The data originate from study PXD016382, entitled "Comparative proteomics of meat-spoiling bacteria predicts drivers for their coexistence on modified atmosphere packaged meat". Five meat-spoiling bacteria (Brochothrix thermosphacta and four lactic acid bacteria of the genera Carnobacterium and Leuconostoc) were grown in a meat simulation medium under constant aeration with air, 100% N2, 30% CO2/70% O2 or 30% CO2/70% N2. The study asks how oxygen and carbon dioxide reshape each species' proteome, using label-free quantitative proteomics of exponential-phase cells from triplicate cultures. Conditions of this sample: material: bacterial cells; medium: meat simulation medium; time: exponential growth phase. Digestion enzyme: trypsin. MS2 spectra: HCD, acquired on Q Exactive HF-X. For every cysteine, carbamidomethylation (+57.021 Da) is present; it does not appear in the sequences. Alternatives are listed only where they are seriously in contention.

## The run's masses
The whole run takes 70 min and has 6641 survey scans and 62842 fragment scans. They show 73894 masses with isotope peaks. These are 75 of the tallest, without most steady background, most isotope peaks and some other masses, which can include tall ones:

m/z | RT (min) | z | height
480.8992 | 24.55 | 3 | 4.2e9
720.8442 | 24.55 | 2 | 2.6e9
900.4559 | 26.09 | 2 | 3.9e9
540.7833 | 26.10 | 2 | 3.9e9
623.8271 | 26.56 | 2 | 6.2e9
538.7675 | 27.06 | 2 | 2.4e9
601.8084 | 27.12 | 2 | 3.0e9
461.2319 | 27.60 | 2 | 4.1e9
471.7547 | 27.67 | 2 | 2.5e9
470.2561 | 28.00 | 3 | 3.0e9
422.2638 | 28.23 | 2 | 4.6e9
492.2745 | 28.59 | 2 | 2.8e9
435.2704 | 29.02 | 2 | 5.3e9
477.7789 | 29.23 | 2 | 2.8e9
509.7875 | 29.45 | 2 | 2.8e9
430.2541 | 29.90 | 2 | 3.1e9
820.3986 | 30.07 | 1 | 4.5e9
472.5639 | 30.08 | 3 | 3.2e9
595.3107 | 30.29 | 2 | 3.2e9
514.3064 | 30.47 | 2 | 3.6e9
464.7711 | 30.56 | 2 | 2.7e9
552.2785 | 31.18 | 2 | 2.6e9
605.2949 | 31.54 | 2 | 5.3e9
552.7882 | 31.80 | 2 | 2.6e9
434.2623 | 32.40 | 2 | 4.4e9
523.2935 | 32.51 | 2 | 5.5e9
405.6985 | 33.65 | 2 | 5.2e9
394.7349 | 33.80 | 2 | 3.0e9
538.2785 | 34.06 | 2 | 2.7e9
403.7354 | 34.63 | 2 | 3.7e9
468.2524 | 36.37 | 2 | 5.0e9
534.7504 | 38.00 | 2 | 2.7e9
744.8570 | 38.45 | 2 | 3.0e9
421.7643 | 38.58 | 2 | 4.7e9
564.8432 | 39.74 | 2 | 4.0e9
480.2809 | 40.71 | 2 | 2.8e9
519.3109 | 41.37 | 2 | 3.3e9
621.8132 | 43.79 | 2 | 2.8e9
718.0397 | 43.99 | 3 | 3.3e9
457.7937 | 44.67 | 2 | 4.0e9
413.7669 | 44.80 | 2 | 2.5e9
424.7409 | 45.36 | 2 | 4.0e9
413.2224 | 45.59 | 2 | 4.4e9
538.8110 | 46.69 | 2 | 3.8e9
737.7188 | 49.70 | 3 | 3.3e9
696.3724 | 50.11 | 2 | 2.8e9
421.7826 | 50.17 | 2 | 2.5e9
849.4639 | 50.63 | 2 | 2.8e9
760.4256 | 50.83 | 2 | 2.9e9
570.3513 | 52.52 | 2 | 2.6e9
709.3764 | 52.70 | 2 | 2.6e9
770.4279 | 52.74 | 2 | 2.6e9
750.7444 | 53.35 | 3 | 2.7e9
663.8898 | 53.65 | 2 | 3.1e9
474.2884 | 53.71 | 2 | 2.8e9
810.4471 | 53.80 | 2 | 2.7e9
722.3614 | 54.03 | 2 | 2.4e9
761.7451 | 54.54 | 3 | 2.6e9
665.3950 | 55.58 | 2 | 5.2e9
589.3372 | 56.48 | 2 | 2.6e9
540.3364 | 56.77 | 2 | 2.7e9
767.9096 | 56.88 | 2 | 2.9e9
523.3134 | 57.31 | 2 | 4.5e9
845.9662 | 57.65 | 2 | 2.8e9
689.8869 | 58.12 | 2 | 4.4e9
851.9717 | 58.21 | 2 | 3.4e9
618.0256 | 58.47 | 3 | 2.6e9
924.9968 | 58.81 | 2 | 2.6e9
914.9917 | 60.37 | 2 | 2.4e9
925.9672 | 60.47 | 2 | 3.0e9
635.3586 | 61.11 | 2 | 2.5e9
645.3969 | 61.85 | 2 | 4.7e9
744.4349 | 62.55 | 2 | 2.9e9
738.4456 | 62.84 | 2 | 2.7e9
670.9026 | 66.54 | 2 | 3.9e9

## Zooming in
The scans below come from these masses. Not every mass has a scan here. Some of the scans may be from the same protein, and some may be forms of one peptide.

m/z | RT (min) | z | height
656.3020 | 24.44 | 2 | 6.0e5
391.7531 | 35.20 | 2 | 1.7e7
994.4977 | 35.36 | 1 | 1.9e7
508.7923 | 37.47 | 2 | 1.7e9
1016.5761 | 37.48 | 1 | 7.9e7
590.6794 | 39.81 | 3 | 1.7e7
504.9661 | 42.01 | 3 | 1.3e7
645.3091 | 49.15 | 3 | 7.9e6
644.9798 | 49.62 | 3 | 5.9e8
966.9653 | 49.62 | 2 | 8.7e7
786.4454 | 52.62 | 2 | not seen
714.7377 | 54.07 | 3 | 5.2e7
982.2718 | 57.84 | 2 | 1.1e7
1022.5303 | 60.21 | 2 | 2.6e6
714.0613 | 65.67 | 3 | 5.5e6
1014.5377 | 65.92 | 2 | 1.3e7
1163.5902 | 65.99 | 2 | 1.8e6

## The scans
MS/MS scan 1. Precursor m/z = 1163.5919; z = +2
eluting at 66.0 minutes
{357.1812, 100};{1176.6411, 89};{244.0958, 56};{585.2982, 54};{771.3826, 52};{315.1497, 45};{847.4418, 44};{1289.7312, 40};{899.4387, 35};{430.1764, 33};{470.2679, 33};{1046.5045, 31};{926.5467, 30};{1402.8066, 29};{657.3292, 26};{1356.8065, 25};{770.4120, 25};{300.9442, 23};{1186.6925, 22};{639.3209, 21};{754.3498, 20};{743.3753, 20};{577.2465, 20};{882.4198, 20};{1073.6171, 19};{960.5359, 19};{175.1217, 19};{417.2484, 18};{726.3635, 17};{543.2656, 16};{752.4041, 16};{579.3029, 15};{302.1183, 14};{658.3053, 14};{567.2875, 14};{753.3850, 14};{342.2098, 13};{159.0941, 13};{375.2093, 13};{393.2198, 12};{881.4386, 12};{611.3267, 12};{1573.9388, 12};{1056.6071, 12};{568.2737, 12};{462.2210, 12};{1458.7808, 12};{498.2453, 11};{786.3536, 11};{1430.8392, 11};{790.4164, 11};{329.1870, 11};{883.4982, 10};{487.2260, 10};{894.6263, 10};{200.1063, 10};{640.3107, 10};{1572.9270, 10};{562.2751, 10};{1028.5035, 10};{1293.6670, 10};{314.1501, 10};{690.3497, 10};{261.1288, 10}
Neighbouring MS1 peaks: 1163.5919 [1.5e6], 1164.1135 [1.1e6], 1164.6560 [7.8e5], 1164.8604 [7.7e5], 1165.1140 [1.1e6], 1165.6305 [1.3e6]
Possible sequences: no reliable match

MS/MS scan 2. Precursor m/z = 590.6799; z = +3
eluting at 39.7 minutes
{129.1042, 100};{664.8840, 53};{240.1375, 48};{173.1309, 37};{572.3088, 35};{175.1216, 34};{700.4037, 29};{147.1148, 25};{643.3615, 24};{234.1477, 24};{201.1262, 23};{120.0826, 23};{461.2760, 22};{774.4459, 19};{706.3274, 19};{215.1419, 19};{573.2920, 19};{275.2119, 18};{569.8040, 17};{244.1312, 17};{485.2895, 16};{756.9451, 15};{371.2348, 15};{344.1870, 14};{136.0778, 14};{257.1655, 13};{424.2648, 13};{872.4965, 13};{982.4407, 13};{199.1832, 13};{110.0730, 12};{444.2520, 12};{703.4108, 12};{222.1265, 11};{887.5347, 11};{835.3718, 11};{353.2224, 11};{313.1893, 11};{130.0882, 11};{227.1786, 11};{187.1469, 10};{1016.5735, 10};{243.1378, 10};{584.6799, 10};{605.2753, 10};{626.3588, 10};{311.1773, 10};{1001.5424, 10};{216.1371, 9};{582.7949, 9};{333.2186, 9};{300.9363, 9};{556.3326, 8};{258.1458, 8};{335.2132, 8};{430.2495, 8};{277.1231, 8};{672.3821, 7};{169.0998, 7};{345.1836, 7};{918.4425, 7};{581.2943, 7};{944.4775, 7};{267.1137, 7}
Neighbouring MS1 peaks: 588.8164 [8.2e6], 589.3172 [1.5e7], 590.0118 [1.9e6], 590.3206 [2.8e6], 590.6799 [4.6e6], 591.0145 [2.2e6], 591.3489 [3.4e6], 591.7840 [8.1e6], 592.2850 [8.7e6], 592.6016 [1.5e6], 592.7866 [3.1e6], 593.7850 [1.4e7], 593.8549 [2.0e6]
Possible sequences:
* EKIAPSKELAQEIVSK | 99%
From: Dihydroxyacetone kinase subunit DhaK (dhaK, A0AAW9KC19)
Marked peaks: 147.1148 is y1 | 234.1477 is y2 | 333.2186 is y3 | 703.4108 is y6 | 774.4459 is y7 | 887.5347 is y8 | 1016.5735 is y9 | 664.8840 is y12^2 | 700.4037 is y13^2 | 756.9451 is y14^2 | 258.1458 is b2 | 371.2348 is b3 | 626.3588 is b6 | 129.1042 is y1-H2O | 130.0882 is y1-NH3 | 216.1371 is y2-H2O | 215.1419 is y4-NH3^2 | 240.1375 is b2-H2O | 353.2224 is b3-H2O | 424.2648 is b4-H2O | 584.6799 is parent-H2O^3 | 313.1893 is PSK internal | 345.1836 is SKE internal

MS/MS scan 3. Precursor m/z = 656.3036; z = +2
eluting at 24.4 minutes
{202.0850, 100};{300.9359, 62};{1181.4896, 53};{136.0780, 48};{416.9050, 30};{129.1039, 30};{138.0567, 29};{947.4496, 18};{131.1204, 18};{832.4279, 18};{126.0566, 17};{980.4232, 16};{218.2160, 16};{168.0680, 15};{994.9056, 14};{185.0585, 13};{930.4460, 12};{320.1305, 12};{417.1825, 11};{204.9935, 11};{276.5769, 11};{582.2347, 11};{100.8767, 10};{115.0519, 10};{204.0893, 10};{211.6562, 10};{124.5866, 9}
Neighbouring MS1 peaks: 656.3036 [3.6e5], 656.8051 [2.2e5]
Possible sequences: no reliable match

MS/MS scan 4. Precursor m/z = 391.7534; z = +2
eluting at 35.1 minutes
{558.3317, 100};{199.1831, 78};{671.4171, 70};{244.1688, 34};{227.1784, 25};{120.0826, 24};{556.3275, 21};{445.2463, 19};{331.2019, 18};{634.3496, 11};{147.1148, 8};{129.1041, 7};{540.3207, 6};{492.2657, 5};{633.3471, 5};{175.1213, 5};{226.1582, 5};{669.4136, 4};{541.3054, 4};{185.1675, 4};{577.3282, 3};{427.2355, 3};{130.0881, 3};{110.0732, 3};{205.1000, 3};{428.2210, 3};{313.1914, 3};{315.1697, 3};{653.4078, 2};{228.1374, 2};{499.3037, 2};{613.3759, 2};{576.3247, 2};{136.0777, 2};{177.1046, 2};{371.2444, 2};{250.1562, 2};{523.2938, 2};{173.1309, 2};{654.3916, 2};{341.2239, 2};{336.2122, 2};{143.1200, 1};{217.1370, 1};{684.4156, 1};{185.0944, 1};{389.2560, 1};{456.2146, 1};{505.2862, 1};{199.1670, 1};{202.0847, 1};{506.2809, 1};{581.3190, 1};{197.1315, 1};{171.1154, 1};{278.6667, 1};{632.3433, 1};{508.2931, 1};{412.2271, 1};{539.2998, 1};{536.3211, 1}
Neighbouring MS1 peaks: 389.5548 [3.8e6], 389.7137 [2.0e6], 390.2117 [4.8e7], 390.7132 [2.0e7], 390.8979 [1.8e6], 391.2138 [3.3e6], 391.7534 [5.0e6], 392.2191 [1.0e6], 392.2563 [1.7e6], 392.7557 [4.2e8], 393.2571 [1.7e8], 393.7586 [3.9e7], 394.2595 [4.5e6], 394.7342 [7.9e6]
Possible sequences:
* LLKHSGK | 90%
From: DUF1576 domain-containing protein (RAK27_12055, A0AAW9JUW9)
Marked peaks: 147.1148 is y1 | 556.3275 is y5 | 278.6667 is y5^2 | 669.4136 is y6 | 227.1784 is b2 | 129.1041 is y1-H2O | 130.0881 is y1-NH3 | 539.2998 is y5-NH3 | 199.1831 is a2 | 110.0732 is H immonium

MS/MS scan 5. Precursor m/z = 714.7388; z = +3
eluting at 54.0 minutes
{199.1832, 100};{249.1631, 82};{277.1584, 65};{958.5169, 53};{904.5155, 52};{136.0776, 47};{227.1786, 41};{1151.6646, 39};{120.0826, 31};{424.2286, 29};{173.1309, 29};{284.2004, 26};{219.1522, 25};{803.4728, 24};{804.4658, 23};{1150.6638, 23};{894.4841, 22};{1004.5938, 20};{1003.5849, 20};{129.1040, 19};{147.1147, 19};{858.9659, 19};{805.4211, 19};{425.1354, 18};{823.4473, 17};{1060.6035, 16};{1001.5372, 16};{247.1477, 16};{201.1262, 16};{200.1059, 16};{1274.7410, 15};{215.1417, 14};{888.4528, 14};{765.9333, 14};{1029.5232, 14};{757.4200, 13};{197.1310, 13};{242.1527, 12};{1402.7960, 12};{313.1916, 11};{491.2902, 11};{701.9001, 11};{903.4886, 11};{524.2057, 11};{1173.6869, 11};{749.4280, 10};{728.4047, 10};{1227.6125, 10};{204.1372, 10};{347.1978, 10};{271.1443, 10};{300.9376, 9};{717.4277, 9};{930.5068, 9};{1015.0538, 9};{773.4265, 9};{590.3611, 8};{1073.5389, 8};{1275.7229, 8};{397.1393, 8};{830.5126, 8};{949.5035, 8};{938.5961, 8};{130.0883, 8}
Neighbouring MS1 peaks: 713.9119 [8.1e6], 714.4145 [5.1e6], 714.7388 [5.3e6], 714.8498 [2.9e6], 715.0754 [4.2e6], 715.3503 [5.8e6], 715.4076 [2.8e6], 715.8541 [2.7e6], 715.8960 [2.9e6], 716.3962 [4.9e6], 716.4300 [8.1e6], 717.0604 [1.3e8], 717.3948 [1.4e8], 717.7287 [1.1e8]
Possible sequences:
* ILGAAADQGATLTEIKQ(+0.98)LAEK | 98%
From: Dihydroxyacetone kinase subunit DhaK (dhaK, A0AAW9KC19)
Marked peaks: 147.1147 is y1 | 347.1978 is y3 | 717.4277 is y6 | 830.5126 is y7 | 1060.6035 is y9 | 1173.6869 is y10 | 1274.7410 is y11 | 1402.7960 is y13 | 701.9001 is y13^2 | 765.9333 is y14^2 | 823.4473 is y15^2 | 858.9659 is y16^2 | 894.4841 is y17^2 | 958.5169 is y19^2 | 1015.0538 is y20^2 | 227.1786 is b2 | 284.2004 is b3 | 129.1040 is y1-H2O | 130.0883 is y1-NH3 | 757.4200 is y14-NH3^2 | 949.5035 is y19-H2O^2 | 199.1832 is a2 | 200.1059 is GAA internal | 242.1527 is LGA internal | 271.1443 is GAAA internal | 313.1916 is LGAA internal

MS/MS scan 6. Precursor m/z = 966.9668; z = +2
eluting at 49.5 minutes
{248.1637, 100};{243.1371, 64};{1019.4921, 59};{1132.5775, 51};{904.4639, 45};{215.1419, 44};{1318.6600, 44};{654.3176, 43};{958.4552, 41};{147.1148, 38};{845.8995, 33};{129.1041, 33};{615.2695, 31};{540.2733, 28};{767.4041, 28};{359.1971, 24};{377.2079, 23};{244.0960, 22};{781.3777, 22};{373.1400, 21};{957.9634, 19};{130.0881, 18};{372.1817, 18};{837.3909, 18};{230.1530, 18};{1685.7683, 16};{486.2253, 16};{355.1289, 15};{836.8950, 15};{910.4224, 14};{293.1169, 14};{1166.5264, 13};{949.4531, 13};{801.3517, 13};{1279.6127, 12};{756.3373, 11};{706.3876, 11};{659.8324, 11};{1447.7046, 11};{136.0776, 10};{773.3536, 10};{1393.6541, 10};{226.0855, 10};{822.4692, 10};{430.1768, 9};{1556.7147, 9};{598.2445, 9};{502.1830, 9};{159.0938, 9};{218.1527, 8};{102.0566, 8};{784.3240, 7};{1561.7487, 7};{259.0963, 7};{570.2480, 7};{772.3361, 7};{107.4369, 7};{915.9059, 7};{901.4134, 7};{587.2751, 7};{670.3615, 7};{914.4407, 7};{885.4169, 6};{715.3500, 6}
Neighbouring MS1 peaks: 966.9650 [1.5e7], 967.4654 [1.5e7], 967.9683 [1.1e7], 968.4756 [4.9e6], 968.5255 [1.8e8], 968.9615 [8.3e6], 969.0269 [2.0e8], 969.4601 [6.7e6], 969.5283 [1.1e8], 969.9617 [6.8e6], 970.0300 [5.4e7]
Possible sequences:
* LEENEWLDHLNYETK | 99%
From: Dihydroxyacetone kinase subunit DhaK (dhaK, A0AAW9KC19)
Marked peaks: 147.1148 is y1 | 248.1637 is y2 | 377.2079 is y3 | 540.2733 is y4 | 654.3176 is y5 | 767.4041 is y6 | 904.4639 is y7 | 1019.4921 is y8 | 1132.5775 is y9 | 1318.6600 is y10 | 659.8324 is y10^2 | 1447.7046 is y11 | 1561.7487 is y12 | 781.3777 is y12^2 | 845.8995 is y13^2 | 910.4224 is y14^2 | 243.1371 is b2 | 372.1817 is b3 | 486.2253 is b4 | 615.2695 is b5 | 801.3517 is b6 | 914.4407 is b7 | 1166.5264 is b9 | 1279.6127 is b10 | 1393.6541 is b11 | 1556.7147 is b12 | 1685.7683 is b13 | 129.1041 is y1-H2O | 130.0881 is y1-NH3 | 230.1530 is y2-H2O | 359.1971 is y3-H2O | 715.3500 is y11-H2O^2 | 836.8950 is y13-H2O^2 | 837.3909 is y13-NH3^2 | 901.4134 is y14-H2O^2 | 598.2445 is b5-NH3 | 784.3240 is b6-NH3 | 215.1419 is a2 | 587.2751 is a5 | 773.3536 is a6 | 957.9634 is parent-H2O^2 | 958.4552 is parent-NH3^2 | 226.0855 is EN-H2O internal | 244.0960 is EN internal | 259.0963 is EE internal | 293.1169 is YE internal | 355.1289 is EEN-H2O internal | 373.1400 is EEN internal | 430.1768 is NEW internal | 502.1830 is EENE internal | 102.0566 is E immonium | 136.0776 is Y immonium | 159.0938 is W immonium

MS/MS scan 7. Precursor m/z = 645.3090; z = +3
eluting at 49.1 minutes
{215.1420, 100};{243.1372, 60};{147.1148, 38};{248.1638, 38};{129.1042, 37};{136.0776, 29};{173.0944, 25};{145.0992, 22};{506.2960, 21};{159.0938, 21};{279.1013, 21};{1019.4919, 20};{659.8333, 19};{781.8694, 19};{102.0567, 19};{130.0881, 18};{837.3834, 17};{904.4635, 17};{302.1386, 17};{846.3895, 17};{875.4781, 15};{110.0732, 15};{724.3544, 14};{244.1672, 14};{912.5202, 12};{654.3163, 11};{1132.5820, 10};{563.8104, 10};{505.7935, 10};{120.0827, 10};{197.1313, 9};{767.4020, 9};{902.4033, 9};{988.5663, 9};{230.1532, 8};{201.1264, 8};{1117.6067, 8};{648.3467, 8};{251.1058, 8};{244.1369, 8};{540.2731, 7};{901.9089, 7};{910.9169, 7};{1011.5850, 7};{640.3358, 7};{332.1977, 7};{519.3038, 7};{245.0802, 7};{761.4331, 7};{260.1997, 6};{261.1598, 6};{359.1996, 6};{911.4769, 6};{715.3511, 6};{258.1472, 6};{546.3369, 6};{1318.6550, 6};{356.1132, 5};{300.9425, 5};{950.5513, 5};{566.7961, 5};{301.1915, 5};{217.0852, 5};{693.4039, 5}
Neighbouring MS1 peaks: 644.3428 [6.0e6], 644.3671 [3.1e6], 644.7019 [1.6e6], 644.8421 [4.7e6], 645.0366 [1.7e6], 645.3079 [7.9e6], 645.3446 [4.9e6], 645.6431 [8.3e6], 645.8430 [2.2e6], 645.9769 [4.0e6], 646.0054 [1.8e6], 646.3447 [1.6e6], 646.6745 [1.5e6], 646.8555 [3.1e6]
Compared with scan 6, this peptide measures about 0.99 Da heavier. The peaks in common include scan 6's y4, y5, y6, y7, y8, y9, y10 and y10^2. Moved by the same mass, divided by the ion's charge: that scan's y12^2 to 781.8694, y13^2 to 846.3895, y14^2 to 910.9169.
Possible sequences:
* LEEN(+0.98)EWLDHLNYETK | 99%
From: Dihydroxyacetone kinase subunit DhaK (dhaK, A0AAW9KC19)
Marked peaks: 147.1148 is y1 | 248.1638 is y2 | 540.2731 is y4 | 654.3163 is y5 | 767.4020 is y6 | 904.4635 is y7 | 1019.4919 is y8 | 1132.5820 is y9 | 566.7961 is y9^2 | 1318.6550 is y10 | 659.8333 is y10^2 | 724.3544 is y11^2 | 781.8694 is y12^2 | 846.3895 is y13^2 | 910.9169 is y14^2 | 243.1372 is b2 | 129.1042 is y1-H2O | 130.0881 is y1-NH3 | 230.1532 is y2-H2O | 359.1996 is y3-H2O | 715.3511 is y11-H2O^2 | 837.3834 is y13-H2O^2 | 901.9089 is y14-H2O^2 | 902.4033 is y14-NH3^2 | 215.1420 is a2 | 217.0852 is EN(+0.98)-CO internal | 245.0802 is EN(+0.98) internal | 102.0567 is E immonium | 110.0732 is H immonium | 136.0776 is Y immonium | 159.0938 is W immonium

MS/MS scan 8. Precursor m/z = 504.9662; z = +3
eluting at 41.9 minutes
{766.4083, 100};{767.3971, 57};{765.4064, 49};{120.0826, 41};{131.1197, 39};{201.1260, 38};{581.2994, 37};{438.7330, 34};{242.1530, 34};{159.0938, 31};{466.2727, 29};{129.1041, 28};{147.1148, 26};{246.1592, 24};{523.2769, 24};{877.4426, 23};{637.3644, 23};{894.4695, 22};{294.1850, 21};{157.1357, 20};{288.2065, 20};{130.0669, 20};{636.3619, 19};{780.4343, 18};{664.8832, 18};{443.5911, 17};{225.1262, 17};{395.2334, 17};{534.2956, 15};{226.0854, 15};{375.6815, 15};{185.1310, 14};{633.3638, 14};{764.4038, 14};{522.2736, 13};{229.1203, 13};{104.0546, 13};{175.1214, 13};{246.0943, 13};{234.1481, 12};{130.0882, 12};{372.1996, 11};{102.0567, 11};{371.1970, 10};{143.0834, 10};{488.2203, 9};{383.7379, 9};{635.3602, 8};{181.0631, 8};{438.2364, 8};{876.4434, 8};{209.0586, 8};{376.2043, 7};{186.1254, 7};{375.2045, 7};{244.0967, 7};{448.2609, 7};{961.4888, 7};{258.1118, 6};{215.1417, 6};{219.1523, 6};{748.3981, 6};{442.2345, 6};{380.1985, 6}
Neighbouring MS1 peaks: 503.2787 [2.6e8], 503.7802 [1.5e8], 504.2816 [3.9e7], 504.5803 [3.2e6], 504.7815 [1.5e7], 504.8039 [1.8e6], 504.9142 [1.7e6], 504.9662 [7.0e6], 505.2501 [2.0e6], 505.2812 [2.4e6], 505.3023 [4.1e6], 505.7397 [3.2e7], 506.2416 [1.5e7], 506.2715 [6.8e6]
Compared with scan 2, this peptide measures about 257.14 Da lighter. Recurring here: scan 2's y1, y2 and y12^2.
Possible sequences:
* IAPSKELAQEIVSK | 90%
From: Dihydroxyacetone kinase subunit DhaK (dhaK, A0AAW9KC19)
Marked peaks: 147.1148 is y1 | 234.1481 is y2 | 664.8832 is y12^2 | 443.5911 is y12^3 | 185.1310 is b2 | 534.2956 is b10^2 | 129.1041 is y1-H2O | 130.0882 is y1-NH3 | 215.1417 is y4-NH3^2 | 157.1357 is a2 | 102.0567 is E immonium

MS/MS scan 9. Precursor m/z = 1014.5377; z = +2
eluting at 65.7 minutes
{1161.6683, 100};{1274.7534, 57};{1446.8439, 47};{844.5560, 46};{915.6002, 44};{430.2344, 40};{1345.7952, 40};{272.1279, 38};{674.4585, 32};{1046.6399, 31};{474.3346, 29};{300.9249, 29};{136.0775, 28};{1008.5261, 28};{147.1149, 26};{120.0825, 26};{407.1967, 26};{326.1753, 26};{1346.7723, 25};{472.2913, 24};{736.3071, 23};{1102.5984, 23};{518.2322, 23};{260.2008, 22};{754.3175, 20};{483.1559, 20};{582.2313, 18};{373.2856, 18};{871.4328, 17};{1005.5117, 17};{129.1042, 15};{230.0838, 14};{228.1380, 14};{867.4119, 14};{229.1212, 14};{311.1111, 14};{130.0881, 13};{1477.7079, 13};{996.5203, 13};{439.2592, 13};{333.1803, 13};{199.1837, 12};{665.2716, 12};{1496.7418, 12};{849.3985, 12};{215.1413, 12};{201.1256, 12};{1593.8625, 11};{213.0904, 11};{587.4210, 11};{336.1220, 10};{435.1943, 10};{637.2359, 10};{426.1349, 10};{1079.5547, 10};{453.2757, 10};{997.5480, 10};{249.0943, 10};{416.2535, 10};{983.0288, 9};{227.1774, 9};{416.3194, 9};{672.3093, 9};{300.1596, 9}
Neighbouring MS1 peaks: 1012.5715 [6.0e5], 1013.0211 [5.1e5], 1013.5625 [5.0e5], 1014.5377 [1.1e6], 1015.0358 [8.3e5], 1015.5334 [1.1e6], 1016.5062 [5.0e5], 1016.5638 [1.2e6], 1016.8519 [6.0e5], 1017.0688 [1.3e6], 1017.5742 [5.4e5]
Possible sequences:
* VGDYM(+15.99)TAIDMAGLSLTLIK | 99%
From: Dihydroxyacetone kinase subunit DhaK (dhaK, A0AAW9KC19)
Marked peaks: 147.1149 is y1 | 260.2008 is y2 | 373.2856 is y3 | 474.3346 is y4 | 587.4210 is y5 | 674.4585 is y6 | 844.5560 is y8 | 915.6002 is y9 | 1046.6399 is y10 | 1161.6683 is y11 | 1274.7534 is y12 | 1345.7952 is y13 | 1446.8439 is y14 | 272.1279 is b3 | 435.1943 is b4 | 582.2313 is b5 | 754.3175 is b7 | 867.4119 is b8 | 130.0881 is y1-NH3 | 518.2322 is b5-CH4SO | 665.2716 is b6-H2O | 736.3071 is b7-H2O | 849.3985 is b8-H2O | 129.1042 is a2 | 407.1967 is a4 | 199.1837 is LI-CO internal | 201.1256 is LS internal | 215.1413 is LT internal | 227.1774 is LI internal | 229.1212 is ID internal | 249.0943 is M(+15.99)T internal | 300.1596 is AID internal | 311.1111 is YM(+15.99) internal | 336.1220 is GDY internal | 136.0775 is Y immonium

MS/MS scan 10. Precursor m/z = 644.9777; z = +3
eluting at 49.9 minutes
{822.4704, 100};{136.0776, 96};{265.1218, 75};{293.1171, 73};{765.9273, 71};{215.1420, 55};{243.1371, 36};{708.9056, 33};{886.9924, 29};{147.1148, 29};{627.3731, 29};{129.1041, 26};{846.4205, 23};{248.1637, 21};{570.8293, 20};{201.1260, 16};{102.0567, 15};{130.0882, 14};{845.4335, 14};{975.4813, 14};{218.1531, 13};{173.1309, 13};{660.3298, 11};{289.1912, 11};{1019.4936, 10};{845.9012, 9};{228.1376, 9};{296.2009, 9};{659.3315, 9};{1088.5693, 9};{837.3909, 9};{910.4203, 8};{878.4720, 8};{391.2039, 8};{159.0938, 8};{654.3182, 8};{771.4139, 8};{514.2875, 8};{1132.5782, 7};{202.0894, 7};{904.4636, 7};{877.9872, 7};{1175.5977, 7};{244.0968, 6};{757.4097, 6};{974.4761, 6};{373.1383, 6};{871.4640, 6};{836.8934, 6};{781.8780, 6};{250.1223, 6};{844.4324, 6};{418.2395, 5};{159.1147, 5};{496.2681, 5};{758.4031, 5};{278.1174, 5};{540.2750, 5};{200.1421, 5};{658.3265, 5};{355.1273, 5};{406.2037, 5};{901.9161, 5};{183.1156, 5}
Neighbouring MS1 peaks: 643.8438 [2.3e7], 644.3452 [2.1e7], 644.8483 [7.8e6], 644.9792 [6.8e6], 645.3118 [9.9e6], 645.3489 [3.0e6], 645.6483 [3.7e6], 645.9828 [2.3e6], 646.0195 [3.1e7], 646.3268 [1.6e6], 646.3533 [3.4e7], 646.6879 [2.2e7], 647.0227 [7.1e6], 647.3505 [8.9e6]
The same neutral mass as scan 6, in a different charge state and at about the same time. The peaks in common include that scan's y2, y4, y5, y7, y8, y9, y13^2 and y14^2.
Possible sequences:
* LEENEWLDHLNYETK | 99%
From: Dihydroxyacetone kinase subunit DhaK (dhaK, A0AAW9KC19)
Marked peaks: 147.1148 is y1 | 248.1637 is y2 | 540.2750 is y4 | 654.3182 is y5 | 904.4636 is y7 | 1019.4936 is y8 | 1132.5782 is y9 | 845.9012 is y13^2 | 910.4203 is y14^2 | 243.1371 is b2 | 129.1041 is y1-H2O | 130.0882 is y1-NH3 | 836.8934 is y13-H2O^2 | 837.3909 is y13-NH3^2 | 901.9161 is y14-NH3^2 | 215.1420 is a2 | 355.1273 is EEN-H2O internal | 373.1383 is EEN internal | 391.2039 is LNY internal | 102.0567 is E immonium | 136.0776 is Y immonium | 159.0938 is W immonium

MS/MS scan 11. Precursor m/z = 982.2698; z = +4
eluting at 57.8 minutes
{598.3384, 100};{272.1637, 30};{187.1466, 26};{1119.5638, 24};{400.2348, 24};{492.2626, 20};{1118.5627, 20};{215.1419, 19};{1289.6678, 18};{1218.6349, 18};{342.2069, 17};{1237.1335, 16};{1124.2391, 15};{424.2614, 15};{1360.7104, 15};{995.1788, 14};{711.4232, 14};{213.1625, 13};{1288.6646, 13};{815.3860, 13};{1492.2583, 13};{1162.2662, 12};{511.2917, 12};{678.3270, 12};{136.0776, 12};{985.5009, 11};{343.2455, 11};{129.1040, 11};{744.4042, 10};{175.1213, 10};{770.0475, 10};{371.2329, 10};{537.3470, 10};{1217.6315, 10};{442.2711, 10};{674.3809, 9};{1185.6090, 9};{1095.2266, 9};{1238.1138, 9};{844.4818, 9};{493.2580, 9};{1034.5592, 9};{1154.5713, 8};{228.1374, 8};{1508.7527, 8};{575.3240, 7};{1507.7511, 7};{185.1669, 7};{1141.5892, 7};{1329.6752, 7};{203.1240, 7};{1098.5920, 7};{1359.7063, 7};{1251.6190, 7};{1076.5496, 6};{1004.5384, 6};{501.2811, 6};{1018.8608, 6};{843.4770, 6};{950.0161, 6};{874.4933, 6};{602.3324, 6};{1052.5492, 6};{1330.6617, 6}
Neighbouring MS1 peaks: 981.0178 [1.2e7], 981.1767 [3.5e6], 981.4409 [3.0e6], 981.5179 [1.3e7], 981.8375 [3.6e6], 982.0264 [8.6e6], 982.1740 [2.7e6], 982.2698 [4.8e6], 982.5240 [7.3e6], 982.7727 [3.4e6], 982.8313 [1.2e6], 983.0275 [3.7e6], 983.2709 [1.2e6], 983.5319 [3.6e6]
Possible sequences:
* TLGVALSGATAPEVGKPGFVLADNEIEFGVGIHGEPGYR at M+1 | 90%
From: Dihydroxyacetone kinase subunit DhaK (dhaK, A0AAW9KC19)
Marked peaks: 175.1213 is y1 | 492.2626 is y4 | 678.3270 is y6 | 815.3860 is y7 | 985.5009 is y9 | 493.2580 is y9^2 | 1141.5892 is y11 | 1288.6646 is y12 | 1237.1335 is y23^2 | 1329.6752 is y25^2 | 1492.2583 is y28^2 | 995.1788 is y28^3 | 1018.8608 is y29^3 | 1052.5492 is y30^3 | 1095.2266 is y32^3 | 1124.2391 is y33^3 | 1185.6090 is y35^3 | 1218.6349 is y36^3 | 215.1419 is b2 | 272.1637 is b3 | 371.2329 is b4 | 442.2711 is b5 | 424.2614 is b5-H2O | 537.3470 is b6-H2O | 187.1466 is a2 | 185.1669 is VL-CO internal | 213.1625 is VL internal | 228.1374 is GVA internal | 511.2917 is PEVGK internal | 136.0776 is Y immonium | 1289.6678 is y12 13C

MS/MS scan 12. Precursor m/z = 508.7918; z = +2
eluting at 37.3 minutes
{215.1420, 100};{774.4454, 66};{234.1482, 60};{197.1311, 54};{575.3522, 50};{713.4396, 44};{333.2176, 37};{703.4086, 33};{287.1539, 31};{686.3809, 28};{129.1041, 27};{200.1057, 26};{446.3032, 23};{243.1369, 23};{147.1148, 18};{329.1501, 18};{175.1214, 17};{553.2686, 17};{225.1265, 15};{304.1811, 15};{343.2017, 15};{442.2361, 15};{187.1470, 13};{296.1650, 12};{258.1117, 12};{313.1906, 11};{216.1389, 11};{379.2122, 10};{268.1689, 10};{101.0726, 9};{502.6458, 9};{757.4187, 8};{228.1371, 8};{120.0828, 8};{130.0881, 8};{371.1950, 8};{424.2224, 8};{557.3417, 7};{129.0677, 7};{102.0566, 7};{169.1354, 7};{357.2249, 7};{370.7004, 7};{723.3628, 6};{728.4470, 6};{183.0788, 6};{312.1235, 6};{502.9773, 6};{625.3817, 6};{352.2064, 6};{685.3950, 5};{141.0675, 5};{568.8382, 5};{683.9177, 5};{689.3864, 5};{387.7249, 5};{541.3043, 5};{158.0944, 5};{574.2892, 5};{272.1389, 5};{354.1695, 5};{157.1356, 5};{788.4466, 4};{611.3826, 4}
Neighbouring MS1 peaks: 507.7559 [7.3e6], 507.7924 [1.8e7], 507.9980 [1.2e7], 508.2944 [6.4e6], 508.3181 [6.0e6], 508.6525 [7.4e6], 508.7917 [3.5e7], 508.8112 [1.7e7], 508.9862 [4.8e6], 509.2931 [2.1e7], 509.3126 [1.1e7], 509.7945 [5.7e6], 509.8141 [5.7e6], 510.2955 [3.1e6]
Relative to scan 2, the neutral mass is about 753.45 Da lighter. Shared peaks include scan 2's y1, y2, y3, y6 and y7.
Possible sequences:
* ELAQEIVSK | 99%
From: Dihydroxyacetone kinase subunit DhaK (dhaK, A0AAW9KC19)
Marked peaks: 147.1148 is y1 | 234.1482 is y2 | 333.2176 is y3 | 446.3032 is y4 | 575.3522 is y5 | 703.4086 is y6 | 352.2064 is y6^2 | 774.4454 is y7 | 387.7249 is y7^2 | 243.1369 is b2 | 442.2361 is b4 | 129.1041 is y1-H2O | 130.0881 is y1-NH3 | 216.1389 is y2-H2O | 557.3417 is y5-H2O | 685.3950 is y6-H2O | 686.3809 is y6-NH3 | 343.2017 is y6-H2O^2 | 757.4187 is y7-NH3 | 379.2122 is y7-NH3^2 | 225.1265 is b2-H2O | 296.1650 is b3-H2O | 424.2224 is b4-H2O | 553.2686 is b5-H2O | 102.0566 is a1 | 215.1420 is a2 | 200.1057 is AQ internal | 258.1117 is QE internal | 313.1906 is LAQ internal | 329.1501 is AQE internal | 371.1950 is QEI internal | 101.0726 is Q immonium

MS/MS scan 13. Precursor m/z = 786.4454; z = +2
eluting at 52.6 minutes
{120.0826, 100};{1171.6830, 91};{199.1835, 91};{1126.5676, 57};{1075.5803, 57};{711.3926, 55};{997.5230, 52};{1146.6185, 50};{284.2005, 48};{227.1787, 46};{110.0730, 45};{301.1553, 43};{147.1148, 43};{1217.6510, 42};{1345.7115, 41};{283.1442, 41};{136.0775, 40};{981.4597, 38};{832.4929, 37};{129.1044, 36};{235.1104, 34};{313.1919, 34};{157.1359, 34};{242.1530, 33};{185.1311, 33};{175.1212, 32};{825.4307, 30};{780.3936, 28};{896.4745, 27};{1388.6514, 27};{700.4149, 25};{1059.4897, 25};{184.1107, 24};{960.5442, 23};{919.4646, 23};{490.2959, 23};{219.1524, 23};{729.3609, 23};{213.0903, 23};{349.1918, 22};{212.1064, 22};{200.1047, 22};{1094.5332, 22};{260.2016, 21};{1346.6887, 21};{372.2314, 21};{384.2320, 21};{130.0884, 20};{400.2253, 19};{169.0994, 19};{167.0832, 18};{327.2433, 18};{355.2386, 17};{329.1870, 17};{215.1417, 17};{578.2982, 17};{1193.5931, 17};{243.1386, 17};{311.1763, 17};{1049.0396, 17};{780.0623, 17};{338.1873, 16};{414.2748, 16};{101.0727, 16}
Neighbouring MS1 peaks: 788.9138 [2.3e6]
Compared with scan 5, this peptide measures about 570.32 Da lighter. Recurring here: that scan's b2, b3 and y1. Shifted by that mass: scan 5's y7 to 260.2016 (y2 here), y9 to 490.2959 (y4 here), y13 to 832.4929 (y8 here).
Possible sequences:
* ILGAAADQGATLTEIK | 99%
From: Dihydroxyacetone kinase subunit DhaK (dhaK, A0AAW9KC19)
Marked peaks: 147.1148 is y1 | 260.2016 is y2 | 490.2959 is y4 | 832.4929 is y8 | 960.5442 is y9 | 1075.5803 is y10 | 1146.6185 is y11 | 1217.6510 is y12 | 1345.7115 is y14 | 227.1787 is b2 | 284.2005 is b3 | 355.2386 is b4 | 129.1044 is y1-H2O | 130.0884 is y1-NH3 | 780.3936 is b9-NH3 | 199.1835 is a2 | 327.2433 is a4 | 200.1047 is GAA internal | 242.1530 is LGA internal | 313.1919 is LGAA internal | 101.0727 is Q immonium

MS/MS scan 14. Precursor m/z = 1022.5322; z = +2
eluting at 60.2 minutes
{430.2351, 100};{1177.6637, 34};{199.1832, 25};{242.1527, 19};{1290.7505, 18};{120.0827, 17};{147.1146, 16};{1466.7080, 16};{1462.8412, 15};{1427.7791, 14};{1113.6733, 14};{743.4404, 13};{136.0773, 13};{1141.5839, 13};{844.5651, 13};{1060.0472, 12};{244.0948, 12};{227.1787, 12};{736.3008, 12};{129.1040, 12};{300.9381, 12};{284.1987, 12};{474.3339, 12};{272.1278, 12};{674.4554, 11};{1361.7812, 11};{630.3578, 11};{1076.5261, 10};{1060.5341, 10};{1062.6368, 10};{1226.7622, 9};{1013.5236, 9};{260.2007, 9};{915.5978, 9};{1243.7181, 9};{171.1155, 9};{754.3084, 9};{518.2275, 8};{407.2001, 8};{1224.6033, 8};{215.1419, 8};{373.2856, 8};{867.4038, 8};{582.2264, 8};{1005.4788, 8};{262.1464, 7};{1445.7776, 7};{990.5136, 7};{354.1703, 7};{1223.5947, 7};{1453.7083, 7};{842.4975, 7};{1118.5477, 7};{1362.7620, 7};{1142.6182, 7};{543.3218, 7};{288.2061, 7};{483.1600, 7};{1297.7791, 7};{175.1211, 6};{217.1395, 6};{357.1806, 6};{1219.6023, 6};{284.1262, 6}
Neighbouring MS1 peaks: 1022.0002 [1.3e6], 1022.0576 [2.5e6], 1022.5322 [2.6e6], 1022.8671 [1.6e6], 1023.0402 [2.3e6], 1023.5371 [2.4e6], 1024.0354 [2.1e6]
Compared with scan 9, the neutral mass is about 15.99 Da heavier. Shared peaks include scan 9's b8, y1, y2, y3, y4, y6, y8 and y9. Moved by the same mass: scan 9's y10 to 1062.6368, y11 to 1177.6637, y12 to 1290.7505, y13 to 1361.7812, y14 to 1462.8412.
Possible sequences:
* VGDYM(+15.99)TAIDM(+15.99)AGLSLTLIK | 99%
From: Dihydroxyacetone kinase subunit DhaK (dhaK, A0AAW9KC19)
Marked peaks: 147.1146 is y1 | 260.2007 is y2 | 373.2856 is y3 | 474.3339 is y4 | 674.4554 is y6 | 844.5651 is y8 | 915.5978 is y9 | 1062.6368 is y10 | 1177.6637 is y11 | 1290.7505 is y12 | 1361.7812 is y13 | 1462.8412 is y14 | 272.1278 is b3 | 582.2264 is b5 | 867.4038 is b8 | 518.2275 is b5-CH4SO | 736.3008 is b7-H2O | 129.1040 is a2 | 1013.5236 is parent-H2O^2 | 242.1527 is AGL internal | 483.1600 is GDYM(+15.99) internal | 136.0773 is Y immonium

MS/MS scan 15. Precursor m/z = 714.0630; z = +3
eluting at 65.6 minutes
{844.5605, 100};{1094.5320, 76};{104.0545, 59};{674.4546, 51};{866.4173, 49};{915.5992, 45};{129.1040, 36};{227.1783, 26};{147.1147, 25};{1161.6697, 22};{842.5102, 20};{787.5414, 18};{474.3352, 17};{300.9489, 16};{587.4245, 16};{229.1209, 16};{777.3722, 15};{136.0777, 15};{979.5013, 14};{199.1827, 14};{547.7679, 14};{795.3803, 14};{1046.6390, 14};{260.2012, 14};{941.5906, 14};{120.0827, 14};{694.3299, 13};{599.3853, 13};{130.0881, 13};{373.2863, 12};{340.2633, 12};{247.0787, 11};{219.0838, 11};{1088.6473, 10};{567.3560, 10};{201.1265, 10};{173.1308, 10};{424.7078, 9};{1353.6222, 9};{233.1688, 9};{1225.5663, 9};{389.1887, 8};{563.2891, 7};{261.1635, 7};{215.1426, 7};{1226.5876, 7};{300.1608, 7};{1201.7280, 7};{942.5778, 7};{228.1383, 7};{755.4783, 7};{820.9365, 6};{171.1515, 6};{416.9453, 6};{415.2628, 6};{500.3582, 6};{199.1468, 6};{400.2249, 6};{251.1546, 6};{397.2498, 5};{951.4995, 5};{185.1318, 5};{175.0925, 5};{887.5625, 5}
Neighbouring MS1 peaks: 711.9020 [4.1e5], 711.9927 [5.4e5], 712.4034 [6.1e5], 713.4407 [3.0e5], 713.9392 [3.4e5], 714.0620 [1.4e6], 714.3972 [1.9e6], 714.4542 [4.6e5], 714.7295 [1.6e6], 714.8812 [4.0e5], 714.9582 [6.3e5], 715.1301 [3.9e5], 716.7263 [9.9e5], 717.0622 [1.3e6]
Against scan 14, the neutral mass is about 96.12 Da heavier. The peaks in common include scan 14's y1, y2, y3, y4, y6, y8 and y9.
Possible sequences:
* KVGDYMTAIDMAGLSLTLIK | 99%
From: Dihydroxyacetone kinase subunit DhaK (dhaK, A0AAW9KC19)
Marked peaks: 147.1147 is y1 | 260.2012 is y2 | 373.2863 is y3 | 474.3352 is y4 | 587.4245 is y5 | 674.4546 is y6 | 787.5414 is y7 | 844.5605 is y8 | 915.5992 is y9 | 1046.6390 is y10 | 1161.6697 is y11 | 400.2249 is b4 | 563.2891 is b5 | 694.3299 is b6 | 795.3803 is b7 | 866.4173 is b8 | 979.5013 is b9 | 1094.5320 is b10 | 547.7679 is b10^2 | 1225.5663 is b11 | 1353.6222 is b13 | 777.3722 is b15^2 | 129.1040 is y1-H2O | 130.0881 is y1-NH3 | 389.1887 is b7-H2O^2 | 424.7078 is b8-H2O^2 | 173.1308 is LS-CO internal | 185.1318 is AI internal | 199.1827 is LI-CO internal | 201.1265 is LS internal | 215.1426 is LT internal | 219.0838 is DM-CO internal | 227.1783 is LI internal | 229.1209 is ID internal | 247.0787 is DM internal | 300.1608 is AID internal | 415.2628 is LSLT internal | 104.0545 is M immonium | 136.0777 is Y immonium

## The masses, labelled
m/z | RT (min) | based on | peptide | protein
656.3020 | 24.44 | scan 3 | unknown | -
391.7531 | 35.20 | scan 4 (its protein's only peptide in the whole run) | LLKHSGK | DUF1576 domain-containing protein (A0AAW9JUW9) (rests on one peptide)
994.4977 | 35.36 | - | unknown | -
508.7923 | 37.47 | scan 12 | ELAQEIVSK | dhaK
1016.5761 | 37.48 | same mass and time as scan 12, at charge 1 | ELAQEIVSK | dhaK
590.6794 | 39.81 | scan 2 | EKIAPSKELAQEIVSK | dhaK
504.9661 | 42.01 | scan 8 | IAPSKELAQEIVSK | dhaK
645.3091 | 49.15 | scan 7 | LEEN(+0.98)EWLDHLNYETK | dhaK
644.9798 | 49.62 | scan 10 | LEENEWLDHLNYETK | dhaK
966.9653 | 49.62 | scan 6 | LEENEWLDHLNYETK | dhaK
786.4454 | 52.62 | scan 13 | ILGAAADQGATLTEIK | dhaK
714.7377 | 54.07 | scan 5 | ILGAAADQGATLTEIKQ(+0.98)LAEK | dhaK
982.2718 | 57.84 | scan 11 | TLGVALSGATAPEVGKPGFVLADNEIEFGVGIHGEPGYR at M+1 | dhaK
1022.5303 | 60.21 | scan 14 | VGDYM(+15.99)TAIDM(+15.99)AGLSLTLIK | dhaK
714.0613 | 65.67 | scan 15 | KVGDYMTAIDMAGLSLTLIK | dhaK
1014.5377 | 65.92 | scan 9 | VGDYM(+15.99)TAIDMAGLSLTLIK | dhaK
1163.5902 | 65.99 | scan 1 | unknown | -

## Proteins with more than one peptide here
- Scans 2, 5, 6, 7, 8, 9, 10, 11, 12, 13, 14 and 15: 9 peptides of Dihydroxyacetone kinase subunit DhaK (dhaK, A0AAW9KC19). These scans cover residues 159-179, 186-224, 226-241 and 291-325 of its 329 residues.